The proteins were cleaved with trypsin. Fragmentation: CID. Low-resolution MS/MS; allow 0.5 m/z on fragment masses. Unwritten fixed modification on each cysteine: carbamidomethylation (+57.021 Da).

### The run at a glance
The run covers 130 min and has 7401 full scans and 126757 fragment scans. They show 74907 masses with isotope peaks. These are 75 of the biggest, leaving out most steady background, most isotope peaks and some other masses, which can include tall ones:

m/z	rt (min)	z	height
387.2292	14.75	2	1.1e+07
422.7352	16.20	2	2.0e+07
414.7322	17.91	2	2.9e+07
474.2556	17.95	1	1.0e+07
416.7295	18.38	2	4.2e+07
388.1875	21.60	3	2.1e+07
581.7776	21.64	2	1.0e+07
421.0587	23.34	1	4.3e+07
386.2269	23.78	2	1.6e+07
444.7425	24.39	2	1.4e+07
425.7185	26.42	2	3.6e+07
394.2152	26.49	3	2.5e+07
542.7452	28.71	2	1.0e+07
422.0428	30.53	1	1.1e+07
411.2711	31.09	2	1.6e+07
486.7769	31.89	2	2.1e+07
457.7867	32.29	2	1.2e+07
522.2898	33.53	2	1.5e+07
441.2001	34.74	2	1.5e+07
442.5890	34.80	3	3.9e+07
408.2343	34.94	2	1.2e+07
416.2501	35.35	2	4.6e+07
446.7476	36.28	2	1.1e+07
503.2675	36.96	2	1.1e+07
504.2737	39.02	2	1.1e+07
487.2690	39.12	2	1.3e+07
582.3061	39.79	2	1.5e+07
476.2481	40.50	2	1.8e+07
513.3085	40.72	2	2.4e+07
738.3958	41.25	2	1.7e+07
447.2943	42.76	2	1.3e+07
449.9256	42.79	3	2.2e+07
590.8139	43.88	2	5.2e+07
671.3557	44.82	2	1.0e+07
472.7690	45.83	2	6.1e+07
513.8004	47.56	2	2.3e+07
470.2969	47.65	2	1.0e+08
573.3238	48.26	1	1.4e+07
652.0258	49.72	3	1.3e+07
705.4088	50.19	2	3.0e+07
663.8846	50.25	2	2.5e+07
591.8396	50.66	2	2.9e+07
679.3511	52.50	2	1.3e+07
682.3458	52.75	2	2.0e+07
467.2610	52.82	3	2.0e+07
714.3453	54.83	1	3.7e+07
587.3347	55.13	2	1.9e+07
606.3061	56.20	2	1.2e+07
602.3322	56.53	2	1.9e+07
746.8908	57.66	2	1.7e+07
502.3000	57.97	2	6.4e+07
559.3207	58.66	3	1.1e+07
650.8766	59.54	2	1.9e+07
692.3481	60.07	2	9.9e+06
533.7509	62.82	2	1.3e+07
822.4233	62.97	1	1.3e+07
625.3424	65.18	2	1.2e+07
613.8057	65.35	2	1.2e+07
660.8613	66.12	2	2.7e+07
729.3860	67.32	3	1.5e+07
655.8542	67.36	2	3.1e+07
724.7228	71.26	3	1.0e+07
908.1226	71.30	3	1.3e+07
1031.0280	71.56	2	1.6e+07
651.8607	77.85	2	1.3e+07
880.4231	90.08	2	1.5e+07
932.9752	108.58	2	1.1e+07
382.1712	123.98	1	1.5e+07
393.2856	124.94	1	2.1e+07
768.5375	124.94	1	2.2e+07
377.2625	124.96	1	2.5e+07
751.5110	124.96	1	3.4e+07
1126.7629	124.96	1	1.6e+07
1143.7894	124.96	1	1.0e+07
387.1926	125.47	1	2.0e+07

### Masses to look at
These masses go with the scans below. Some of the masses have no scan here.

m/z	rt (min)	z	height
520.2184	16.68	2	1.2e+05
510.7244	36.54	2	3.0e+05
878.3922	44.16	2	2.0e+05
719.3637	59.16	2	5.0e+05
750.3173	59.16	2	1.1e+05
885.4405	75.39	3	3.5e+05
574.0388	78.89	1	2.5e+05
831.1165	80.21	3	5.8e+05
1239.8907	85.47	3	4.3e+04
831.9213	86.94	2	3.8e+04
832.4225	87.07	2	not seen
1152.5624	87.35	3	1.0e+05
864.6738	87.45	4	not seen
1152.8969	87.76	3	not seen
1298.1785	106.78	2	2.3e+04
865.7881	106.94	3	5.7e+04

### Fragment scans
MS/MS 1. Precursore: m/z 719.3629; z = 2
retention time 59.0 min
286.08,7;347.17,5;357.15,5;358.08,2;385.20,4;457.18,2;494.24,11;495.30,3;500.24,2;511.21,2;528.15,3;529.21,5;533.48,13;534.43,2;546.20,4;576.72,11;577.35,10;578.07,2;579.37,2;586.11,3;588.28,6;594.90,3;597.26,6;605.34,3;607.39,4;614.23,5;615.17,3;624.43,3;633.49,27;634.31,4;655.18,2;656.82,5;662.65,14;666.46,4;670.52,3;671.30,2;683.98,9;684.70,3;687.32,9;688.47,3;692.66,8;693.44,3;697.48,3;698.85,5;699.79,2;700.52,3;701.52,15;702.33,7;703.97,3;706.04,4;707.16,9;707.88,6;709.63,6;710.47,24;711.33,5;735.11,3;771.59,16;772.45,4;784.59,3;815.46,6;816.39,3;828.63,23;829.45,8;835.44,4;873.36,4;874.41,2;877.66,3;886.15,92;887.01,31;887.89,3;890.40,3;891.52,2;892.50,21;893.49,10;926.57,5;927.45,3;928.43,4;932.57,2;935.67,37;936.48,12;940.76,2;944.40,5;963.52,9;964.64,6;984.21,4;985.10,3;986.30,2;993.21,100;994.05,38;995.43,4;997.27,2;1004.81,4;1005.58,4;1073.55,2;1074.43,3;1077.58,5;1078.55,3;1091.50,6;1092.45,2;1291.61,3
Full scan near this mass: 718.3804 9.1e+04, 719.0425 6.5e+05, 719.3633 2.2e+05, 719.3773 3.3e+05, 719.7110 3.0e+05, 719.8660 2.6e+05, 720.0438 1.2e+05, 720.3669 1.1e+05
Likeliest peptide: GDSTNAGDLLFTVK (prob. 99%)
What each peak is:
mz,ion
347.17,y3
457.18,b5-H2O
494.24,y4
495.30,y4 M+1
528.15,b6-H2O
529.21,b6-NH3
546.20,b6
586.11,b7-NH3
607.39,y5
633.49,y12^2
710.47,precursor-H2O^2
835.44,y7
892.50,y8
893.49,y8 M+1
944.40,b10
963.52,y9
964.64,y9 M+1
1073.55,b11-H2O
1074.43,b11-NH3
1077.58,y10
1078.55,y10 M+1
1091.50,b11
1092.45,b11 M+1
1291.61,b13

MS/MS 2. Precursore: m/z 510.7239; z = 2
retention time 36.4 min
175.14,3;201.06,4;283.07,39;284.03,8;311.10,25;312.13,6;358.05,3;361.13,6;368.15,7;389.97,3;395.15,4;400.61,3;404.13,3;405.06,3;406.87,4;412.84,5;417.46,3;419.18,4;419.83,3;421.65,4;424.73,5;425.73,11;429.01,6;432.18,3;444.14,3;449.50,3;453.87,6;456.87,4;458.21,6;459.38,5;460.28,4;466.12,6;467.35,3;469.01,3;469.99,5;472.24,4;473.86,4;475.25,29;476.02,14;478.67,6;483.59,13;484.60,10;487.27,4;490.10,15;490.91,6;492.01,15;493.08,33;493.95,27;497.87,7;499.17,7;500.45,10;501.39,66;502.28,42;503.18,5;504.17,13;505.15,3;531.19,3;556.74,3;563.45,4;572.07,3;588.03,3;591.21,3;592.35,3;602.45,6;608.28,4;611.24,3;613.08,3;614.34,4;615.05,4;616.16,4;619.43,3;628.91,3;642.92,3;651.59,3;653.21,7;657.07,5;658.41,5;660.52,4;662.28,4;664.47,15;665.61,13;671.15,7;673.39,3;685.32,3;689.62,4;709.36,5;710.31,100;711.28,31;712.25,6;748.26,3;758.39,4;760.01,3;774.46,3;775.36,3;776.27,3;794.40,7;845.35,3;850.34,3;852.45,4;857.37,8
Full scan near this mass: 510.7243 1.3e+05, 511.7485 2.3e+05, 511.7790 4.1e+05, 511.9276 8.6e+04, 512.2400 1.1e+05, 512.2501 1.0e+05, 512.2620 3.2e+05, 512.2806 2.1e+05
Likeliest peptide: YFGYEGER (prob. 99%)
What each peak is:
mz,ion
175.14,y1
283.07,a2
311.10,b2
361.13,y3
368.15,b3
472.24,y4-H2O
490.10,y4
490.91,y4 M+1
501.39,precursor-H2O^2
531.19,b4
710.31,y6
711.28,y6 M+1
857.37,y7

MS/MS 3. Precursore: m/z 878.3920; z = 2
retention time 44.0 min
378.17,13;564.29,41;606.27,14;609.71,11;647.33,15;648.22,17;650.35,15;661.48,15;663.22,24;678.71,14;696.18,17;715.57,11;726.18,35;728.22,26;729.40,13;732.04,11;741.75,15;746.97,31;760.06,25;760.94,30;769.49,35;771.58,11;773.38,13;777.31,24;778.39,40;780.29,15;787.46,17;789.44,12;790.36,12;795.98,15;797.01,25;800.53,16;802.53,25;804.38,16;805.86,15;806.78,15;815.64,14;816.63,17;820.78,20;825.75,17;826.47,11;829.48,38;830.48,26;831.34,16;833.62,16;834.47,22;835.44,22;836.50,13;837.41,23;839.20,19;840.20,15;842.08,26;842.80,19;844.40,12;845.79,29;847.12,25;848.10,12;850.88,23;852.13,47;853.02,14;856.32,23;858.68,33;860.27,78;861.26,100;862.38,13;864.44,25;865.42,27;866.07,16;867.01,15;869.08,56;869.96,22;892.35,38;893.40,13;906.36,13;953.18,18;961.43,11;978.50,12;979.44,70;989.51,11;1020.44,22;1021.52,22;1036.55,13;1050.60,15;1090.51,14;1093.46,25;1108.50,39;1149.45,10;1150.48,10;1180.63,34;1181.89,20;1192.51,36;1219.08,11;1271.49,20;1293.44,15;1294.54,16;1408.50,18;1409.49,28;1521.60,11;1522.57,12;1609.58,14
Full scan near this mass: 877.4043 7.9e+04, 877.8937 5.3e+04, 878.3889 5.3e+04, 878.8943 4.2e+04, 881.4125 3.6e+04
Likeliest peptide: LLEEYESGGDVGEACK (prob. 99%)
What each peak is:
mz,ion
378.17,y3
564.29,y5
648.22,b5
663.22,y6
777.31,b6
778.39,y7
835.44,y8
836.50,y8 M+1
864.44,b7
869.08,precursor-H2O^2
892.35,y9
893.40,y9 M+1
978.50,b9
979.44,y10
1090.51,y11-H2O
1093.46,b10
1108.50,y11
1192.51,b11
1271.49,y12

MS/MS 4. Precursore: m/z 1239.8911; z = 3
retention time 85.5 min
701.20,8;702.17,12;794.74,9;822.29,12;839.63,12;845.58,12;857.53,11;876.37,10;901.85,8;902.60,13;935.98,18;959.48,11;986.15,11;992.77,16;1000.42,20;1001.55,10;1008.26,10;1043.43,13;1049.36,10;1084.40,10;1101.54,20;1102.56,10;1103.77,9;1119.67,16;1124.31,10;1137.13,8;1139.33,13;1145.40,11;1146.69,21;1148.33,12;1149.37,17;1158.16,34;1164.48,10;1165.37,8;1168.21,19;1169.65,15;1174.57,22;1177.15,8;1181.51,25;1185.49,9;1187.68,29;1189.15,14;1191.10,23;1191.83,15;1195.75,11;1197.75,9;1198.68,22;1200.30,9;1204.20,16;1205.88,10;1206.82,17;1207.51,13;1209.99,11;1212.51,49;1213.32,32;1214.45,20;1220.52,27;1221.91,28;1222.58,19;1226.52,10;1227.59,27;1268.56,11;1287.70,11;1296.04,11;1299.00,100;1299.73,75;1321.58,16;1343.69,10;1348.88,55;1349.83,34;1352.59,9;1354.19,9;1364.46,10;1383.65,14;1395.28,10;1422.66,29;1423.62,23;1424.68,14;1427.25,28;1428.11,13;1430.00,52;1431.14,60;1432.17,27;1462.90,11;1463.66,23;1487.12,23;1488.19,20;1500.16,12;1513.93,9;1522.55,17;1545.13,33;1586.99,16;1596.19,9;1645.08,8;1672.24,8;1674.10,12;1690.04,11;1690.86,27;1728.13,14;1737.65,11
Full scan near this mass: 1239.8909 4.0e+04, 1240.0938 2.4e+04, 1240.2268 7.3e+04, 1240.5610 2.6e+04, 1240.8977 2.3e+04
Likeliest peptide: LNTDDAYASSETTGSDGNDIGPITGTYWIYMYPK at M+1 (prob. 90%)
What each peak is:
mz,ion
701.20,y5
1000.42,y7
1001.55,y7 M+1
1148.33,b23^2
1174.57,y21^2
1198.68,b24^2
1268.56,b12
1321.58,y10
1352.59,b13-NH3
1383.65,y25^2
1422.66,y11
1423.62,y11 M+1
1427.25,y26^2
1462.90,y27^2

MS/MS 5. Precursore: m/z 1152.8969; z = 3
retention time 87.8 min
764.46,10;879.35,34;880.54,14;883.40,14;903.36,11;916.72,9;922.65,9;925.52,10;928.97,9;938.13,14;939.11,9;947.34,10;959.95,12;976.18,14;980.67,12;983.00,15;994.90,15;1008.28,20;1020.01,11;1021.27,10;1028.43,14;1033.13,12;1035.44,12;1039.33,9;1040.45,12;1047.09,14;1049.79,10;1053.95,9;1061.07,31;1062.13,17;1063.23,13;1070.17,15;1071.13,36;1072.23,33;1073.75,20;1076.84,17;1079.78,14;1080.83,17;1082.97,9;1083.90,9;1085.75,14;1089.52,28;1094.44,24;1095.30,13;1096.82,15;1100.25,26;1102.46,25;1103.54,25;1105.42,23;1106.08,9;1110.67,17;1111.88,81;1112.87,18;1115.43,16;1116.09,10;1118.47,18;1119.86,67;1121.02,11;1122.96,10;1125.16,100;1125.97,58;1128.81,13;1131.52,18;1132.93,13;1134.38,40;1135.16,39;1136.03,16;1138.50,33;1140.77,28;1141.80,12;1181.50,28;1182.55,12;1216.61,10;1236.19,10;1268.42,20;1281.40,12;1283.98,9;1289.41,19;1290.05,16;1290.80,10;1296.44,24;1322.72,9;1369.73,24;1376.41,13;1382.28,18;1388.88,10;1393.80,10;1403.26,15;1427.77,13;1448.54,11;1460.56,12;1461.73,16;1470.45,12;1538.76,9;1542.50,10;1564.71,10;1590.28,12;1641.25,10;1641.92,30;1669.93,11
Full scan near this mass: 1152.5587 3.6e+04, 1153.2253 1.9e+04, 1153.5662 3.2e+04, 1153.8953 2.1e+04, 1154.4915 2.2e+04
Likeliest peptide: no reliable match

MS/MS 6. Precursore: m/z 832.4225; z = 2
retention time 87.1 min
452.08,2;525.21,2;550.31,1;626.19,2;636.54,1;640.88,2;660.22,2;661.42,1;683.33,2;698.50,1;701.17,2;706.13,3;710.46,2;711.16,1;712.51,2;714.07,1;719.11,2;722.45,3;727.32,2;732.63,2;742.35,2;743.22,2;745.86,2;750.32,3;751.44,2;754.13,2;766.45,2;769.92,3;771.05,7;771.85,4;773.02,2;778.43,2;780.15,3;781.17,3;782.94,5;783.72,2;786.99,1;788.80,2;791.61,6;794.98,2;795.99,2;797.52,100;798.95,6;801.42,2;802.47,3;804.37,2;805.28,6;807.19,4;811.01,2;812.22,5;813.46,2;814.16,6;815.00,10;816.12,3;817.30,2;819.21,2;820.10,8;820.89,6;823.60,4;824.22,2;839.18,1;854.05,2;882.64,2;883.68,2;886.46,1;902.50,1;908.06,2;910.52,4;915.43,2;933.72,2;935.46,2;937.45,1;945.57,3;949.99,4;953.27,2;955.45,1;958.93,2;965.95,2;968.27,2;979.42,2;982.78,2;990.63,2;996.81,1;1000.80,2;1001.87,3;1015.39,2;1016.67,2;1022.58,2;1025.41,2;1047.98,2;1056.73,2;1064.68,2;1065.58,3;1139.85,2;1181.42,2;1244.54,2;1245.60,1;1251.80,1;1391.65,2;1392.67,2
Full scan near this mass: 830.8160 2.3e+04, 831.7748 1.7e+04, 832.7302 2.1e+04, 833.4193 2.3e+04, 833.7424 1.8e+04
Likeliest peptide: GGLIALLDEACMFPR at M+1 (prob. 60%)
What each peak is:
mz,ion
710.46,y5
910.52,y7
1244.54,b12
1245.60,b12 M+1

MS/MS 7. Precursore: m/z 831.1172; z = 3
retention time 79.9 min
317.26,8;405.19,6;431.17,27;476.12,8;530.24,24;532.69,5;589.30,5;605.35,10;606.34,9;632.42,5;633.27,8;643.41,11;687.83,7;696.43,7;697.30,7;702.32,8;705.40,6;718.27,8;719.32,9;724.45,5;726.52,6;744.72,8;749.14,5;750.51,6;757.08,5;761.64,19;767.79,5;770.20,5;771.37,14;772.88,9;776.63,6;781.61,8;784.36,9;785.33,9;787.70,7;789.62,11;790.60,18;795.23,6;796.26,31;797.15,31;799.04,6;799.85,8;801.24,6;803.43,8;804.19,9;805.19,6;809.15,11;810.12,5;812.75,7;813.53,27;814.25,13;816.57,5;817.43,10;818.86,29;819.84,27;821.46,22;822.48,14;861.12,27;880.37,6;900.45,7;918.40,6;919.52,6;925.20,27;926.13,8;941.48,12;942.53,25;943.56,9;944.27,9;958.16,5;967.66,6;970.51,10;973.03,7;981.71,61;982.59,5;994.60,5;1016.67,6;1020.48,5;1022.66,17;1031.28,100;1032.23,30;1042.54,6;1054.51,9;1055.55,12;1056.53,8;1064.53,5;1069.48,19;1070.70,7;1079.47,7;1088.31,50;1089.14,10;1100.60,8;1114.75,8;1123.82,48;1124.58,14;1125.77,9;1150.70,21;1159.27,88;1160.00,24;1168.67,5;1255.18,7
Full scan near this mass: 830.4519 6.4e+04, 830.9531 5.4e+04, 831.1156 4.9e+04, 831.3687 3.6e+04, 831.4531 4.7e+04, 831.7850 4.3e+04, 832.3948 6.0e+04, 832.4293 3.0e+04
Likeliest peptide: RPSGIQQLLAAEQEAQQIVNAAR (prob. 99%)
What each peak is:
mz,ion
317.26,y3
431.17,y4
530.24,y5
643.41,y6
761.64,b14^2
771.37,y7
861.12,b16^2
880.37,b8
925.20,b17^2
970.51,y9
981.71,b18^2
1031.28,b19^2
1064.53,b10
1088.31,b20^2
1114.75,b21-H2O^2
1123.82,b21^2
1159.27,b22^2

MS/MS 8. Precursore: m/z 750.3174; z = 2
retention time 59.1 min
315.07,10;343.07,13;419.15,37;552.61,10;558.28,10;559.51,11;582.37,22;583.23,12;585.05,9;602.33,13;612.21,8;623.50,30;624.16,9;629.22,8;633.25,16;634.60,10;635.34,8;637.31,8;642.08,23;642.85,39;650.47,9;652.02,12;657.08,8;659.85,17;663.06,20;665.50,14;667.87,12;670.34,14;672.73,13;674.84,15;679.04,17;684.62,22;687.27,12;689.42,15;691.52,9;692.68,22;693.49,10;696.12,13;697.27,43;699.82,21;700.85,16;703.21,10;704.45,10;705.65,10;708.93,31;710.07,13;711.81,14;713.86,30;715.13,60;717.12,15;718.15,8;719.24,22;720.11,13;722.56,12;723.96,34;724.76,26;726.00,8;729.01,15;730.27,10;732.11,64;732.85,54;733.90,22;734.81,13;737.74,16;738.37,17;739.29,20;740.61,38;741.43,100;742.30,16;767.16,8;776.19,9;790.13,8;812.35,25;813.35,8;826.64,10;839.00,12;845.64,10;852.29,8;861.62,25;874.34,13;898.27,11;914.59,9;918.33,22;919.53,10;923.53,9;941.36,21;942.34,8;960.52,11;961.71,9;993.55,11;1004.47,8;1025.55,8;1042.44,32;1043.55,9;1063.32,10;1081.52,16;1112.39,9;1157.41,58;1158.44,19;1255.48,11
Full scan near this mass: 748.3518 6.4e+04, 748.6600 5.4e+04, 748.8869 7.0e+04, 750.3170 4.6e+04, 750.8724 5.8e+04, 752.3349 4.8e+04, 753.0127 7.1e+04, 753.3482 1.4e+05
Likeliest peptide: N[Deamidated]GGIDTEDDYPFR (prob. 98%)
What each peak is:
mz,ion
343.07,b4
419.15,y3
582.37,y4
697.27,y5
741.43,precursor-H2O^2
812.35,y6
813.35,y6 M+1
918.33,b9
919.53,b9 M+1
941.36,y7
942.34,y7 M+1
1025.55,y8-NH3
1042.44,y8
1043.55,y8 M+1
1063.32,b10-H2O
1157.41,y9
1158.44,y9 M+1

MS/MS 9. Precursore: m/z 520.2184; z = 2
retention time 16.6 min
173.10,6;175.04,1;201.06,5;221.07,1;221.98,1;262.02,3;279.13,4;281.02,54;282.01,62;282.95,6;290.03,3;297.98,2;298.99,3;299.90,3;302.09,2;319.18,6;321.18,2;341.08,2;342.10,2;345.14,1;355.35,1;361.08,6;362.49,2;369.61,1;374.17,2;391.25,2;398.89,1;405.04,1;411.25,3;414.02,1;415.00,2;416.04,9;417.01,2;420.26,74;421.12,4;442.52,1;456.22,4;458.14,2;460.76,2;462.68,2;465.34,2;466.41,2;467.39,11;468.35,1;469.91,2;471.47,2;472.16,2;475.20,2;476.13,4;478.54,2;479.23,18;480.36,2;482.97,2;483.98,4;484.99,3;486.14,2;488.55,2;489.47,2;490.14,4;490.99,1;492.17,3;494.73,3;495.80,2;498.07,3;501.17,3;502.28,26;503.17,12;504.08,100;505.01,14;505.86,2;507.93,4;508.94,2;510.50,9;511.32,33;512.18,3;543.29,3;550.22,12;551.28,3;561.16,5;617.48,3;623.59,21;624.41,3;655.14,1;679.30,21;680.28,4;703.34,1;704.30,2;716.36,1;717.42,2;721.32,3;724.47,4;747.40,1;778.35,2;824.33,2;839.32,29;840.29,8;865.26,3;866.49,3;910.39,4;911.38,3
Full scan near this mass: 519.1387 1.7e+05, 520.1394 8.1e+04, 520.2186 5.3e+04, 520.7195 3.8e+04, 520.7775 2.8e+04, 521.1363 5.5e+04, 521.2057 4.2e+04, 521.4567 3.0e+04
Likeliest peptide: SLCEACGSR (prob. 99%)
What each peak is:
mz,ion
173.10,a2
201.06,b2
319.18,y3
361.08,b3
420.26,y7^2
472.16,b4-H2O
479.23,y4
480.36,y4 M+1
490.14,b4
490.99,b4 M+1
511.32,precursor-H2O^2
543.29,b5-H2O
550.22,y5
551.28,y5 M+1
561.16,b5
679.30,y6
680.28,y6 M+1
721.32,b6
839.32,y7
840.29,y7 M+1
865.26,b8

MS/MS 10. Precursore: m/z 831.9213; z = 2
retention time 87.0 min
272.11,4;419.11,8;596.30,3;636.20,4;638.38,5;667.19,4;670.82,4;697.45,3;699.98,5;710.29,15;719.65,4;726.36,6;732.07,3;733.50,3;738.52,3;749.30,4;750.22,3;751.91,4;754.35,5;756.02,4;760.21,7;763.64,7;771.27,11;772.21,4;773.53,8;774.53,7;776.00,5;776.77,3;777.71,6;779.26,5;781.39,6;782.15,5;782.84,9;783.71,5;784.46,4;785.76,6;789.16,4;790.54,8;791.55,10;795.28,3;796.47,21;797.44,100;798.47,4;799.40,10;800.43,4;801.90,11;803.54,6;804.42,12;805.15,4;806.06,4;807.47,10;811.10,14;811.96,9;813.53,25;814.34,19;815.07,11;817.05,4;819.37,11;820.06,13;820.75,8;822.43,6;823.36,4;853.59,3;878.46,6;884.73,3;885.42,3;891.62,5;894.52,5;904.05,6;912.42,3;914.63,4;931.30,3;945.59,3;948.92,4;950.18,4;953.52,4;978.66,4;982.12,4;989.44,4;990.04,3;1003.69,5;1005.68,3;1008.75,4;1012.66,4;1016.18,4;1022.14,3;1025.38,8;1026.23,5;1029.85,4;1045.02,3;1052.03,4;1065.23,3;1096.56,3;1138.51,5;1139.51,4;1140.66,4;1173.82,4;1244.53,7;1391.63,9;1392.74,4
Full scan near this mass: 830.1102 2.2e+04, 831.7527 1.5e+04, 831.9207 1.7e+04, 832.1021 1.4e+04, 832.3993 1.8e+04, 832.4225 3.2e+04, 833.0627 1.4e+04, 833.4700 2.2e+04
Likeliest peptide: GGLIALLDEACMFPR (prob. 45%); alternatively GGIIALLDEACMFPR (prob. 5%)
The sequence fits with Ile and with Leu.
What each peak is under the best match:
mz,ion
272.11,y2
419.11,y3
638.38,b7
710.29,y5
781.39,y6
953.52,b10
1025.38,y8
1026.23,y8 M+1
1138.51,y9
1139.51,y9 M+1
1244.53,b12
1391.63,b13
1392.74,b13 M+1

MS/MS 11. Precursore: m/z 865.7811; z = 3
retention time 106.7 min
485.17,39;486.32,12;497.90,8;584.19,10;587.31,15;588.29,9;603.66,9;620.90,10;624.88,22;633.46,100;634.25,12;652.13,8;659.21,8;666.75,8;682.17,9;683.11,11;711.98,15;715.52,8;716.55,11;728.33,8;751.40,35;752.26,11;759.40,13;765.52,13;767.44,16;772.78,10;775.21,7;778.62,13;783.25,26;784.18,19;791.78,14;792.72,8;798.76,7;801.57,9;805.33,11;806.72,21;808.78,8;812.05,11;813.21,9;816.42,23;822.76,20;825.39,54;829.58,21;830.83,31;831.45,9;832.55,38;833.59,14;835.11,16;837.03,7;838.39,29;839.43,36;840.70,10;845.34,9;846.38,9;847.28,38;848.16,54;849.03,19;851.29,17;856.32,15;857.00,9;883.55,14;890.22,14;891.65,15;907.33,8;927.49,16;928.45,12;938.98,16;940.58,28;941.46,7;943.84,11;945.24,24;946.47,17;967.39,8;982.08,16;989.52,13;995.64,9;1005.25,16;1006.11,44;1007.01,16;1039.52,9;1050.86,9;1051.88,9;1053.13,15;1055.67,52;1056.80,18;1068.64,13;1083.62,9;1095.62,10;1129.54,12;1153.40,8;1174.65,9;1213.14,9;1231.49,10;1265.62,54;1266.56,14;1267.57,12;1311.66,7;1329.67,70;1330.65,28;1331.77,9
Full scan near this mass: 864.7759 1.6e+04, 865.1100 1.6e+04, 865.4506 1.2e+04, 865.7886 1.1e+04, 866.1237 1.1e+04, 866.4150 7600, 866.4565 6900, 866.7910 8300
Likeliest peptide: SFGIDALLGADLGVPELEN[Deamidated]VVFYR (prob. 70%)
What each peak is:
mz,ion
485.17,y3
486.32,y3 M+1
584.19,y4
587.31,b12^2
711.98,y12^2
778.62,b16^2
835.11,b17^2
927.49,y7
928.45,y7 M+1
1129.54,b22^2
1311.66,b14-H2O
1329.67,b14
1330.65,b14 M+1

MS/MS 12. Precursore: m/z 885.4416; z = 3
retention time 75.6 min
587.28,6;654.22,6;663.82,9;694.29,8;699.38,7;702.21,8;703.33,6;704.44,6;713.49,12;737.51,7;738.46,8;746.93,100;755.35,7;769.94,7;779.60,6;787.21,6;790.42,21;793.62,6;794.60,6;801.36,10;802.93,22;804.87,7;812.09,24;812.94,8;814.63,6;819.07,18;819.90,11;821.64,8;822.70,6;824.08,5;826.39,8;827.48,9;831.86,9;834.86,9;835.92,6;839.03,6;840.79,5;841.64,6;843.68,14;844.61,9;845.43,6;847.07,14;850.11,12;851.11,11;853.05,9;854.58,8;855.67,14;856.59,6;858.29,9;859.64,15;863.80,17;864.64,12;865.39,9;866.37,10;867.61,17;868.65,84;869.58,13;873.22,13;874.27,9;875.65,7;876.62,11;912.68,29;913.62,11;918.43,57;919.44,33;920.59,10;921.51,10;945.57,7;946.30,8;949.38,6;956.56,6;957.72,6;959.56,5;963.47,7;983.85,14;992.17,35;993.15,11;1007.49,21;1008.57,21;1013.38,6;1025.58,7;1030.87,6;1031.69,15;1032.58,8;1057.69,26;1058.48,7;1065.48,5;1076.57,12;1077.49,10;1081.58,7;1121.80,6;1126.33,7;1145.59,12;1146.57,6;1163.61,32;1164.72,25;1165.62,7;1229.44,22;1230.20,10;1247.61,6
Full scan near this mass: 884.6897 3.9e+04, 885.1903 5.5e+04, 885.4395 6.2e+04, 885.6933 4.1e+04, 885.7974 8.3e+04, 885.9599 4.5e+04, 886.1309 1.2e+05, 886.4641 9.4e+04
Likeliest peptide: LCLDQHDVVGGLVSEIPGCISSAAR at M+1 (prob. 80%)
What each peak is:
mz,ion
812.09,b15^2
865.39,b7-NH3
868.65,b16^2
918.43,y9
919.44,y9 M+1
963.47,b8-H2O
1031.69,y10
1032.58,y10 M+1
1076.57,y21^2
1247.61,y12

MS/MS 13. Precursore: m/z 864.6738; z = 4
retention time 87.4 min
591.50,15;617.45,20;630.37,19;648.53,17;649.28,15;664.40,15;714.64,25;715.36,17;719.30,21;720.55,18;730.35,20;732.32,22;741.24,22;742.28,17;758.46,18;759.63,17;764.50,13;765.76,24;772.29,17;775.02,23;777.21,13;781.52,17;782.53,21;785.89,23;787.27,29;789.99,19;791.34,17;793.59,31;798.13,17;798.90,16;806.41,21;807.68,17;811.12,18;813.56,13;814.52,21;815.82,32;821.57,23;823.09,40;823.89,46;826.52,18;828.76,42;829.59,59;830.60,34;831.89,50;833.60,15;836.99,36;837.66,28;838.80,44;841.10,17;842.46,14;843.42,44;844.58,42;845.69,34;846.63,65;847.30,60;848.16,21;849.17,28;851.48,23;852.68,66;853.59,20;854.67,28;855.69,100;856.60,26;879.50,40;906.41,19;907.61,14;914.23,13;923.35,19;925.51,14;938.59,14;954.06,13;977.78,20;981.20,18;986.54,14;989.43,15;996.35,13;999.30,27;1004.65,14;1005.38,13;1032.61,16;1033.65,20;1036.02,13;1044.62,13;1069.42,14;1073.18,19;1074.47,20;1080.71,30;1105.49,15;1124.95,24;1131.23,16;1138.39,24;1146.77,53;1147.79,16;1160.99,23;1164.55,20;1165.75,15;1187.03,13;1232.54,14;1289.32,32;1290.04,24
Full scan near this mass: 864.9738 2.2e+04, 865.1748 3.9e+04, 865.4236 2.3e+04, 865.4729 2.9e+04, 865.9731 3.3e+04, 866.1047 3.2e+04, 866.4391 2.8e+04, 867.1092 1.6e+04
Likeliest peptide: HIQNLLCPSTPLFFNTLYDPYQEGADFVR (prob. 90%)
What each peak is:
mz,ion
664.40,y6
719.30,b6
793.59,y7
837.66,y14^2
879.50,b7
999.30,b17^2
1080.71,b18^2
1146.77,y19^2
1164.55,b10 or y10-NH3
1289.32,y22^2

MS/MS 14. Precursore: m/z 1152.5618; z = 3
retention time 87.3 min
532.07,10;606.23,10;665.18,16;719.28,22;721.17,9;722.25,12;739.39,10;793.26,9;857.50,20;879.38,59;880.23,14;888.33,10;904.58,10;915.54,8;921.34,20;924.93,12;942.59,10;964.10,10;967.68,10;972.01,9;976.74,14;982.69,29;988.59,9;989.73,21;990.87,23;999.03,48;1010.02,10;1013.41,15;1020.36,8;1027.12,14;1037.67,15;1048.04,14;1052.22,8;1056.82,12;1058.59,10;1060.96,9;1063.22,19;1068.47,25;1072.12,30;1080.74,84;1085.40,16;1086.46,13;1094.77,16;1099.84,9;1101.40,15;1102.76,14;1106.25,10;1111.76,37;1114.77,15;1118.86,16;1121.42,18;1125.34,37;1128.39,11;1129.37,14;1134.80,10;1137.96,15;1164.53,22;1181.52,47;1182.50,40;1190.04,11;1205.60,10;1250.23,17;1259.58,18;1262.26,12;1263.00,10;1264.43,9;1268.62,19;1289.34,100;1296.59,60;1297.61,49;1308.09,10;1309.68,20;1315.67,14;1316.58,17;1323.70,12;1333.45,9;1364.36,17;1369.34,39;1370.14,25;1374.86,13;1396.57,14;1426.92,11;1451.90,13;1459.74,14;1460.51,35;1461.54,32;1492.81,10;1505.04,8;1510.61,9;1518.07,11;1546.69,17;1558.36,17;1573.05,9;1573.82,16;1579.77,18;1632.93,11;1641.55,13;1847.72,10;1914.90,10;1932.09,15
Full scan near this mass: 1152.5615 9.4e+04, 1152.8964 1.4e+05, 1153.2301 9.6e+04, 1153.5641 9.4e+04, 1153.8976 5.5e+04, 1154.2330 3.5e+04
Same neutral mass as scan 13, in a different charge state and at about the same time. Recurring here: scan 13's b6, b7, b17^2, b18^2, y7 and y22^2.
Likeliest peptide: HIQNLLCPSTPLFFNTLYDPYQEGADFVR (prob. 99%)
What each peak is:
mz,ion
606.23,b5
719.28,b6
793.26,y7
879.38,b7
880.23,b7 M+1
921.34,y8
942.59,b16^2
999.03,b17^2
1080.74,b18^2
1164.53,b10
1181.52,y10
1182.50,y10 M+1
1289.34,y22^2
1296.59,y11
1297.61,y11 M+1
1369.34,y23^2
1396.57,b23^2
1459.74,y12
1460.51,b25^2
1518.07,b26^2
1641.55,b28^2

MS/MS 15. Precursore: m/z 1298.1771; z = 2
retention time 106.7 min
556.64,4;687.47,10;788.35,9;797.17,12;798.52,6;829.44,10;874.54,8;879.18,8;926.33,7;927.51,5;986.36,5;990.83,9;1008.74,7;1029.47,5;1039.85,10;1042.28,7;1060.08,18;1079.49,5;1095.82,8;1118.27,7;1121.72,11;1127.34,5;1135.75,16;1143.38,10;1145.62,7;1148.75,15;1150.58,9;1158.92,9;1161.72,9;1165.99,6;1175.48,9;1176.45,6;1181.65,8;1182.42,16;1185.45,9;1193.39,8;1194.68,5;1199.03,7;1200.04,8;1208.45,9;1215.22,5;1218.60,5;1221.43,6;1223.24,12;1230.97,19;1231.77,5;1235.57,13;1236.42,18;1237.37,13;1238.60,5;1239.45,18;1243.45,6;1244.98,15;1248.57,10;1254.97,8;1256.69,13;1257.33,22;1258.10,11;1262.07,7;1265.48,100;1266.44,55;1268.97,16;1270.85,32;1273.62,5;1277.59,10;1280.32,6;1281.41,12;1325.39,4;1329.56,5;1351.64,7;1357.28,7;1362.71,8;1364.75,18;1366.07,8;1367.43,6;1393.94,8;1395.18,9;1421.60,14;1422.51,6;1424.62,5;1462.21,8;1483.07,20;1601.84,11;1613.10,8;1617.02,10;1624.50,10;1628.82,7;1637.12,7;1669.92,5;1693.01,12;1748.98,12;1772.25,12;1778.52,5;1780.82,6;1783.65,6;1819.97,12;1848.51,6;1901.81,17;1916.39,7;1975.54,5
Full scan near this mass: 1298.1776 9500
Likeliest peptide: SFGIDALLGADLGVPELENVVFYR at M+1 (prob. 90%)
What each peak is:
mz,ion
797.17,y6
874.54,b9
926.33,y7
1042.28,b11-H2O
1248.57,y10-NH3
1265.48,y10
1266.44,y10 M+1
1329.56,b14
1364.75,y11
1421.60,y12
1422.51,y12 M+1

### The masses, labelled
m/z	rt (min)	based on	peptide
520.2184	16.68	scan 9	SLCEACGSR
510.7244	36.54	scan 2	YFGYEGER
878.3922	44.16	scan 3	LLEEYESGGDVGEACK
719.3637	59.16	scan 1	GDSTNAGDLLFTVK
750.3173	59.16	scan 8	N[Deamidated]GGIDTEDDYPFR
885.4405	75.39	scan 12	LCLDQHDVVGGLVSEIPGCISSAAR at M+1 (uncertain)
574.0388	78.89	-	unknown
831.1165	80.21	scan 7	RPSGIQQLLAAEQEAQQIVNAAR
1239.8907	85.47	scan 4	LNTDDAYASSETTGSDGNDIGPITGTYWIYMYPK at M+1
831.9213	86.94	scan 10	GGLIALLDEACMFPR (only a guess)
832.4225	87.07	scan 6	GGLIALLDEACMFPR at M+1 (uncertain)
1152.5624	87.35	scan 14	HIQNLLCPSTPLFFNTLYDPYQEGADFVR
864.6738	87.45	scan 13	HIQNLLCPSTPLFFNTLYDPYQEGADFVR
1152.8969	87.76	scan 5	unknown
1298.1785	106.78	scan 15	SFGIDALLGADLGVPELENVVFYR at M+1
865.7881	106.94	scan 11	SFGIDALLGADLGVPELEN[Deamidated]VVFYR (uncertain)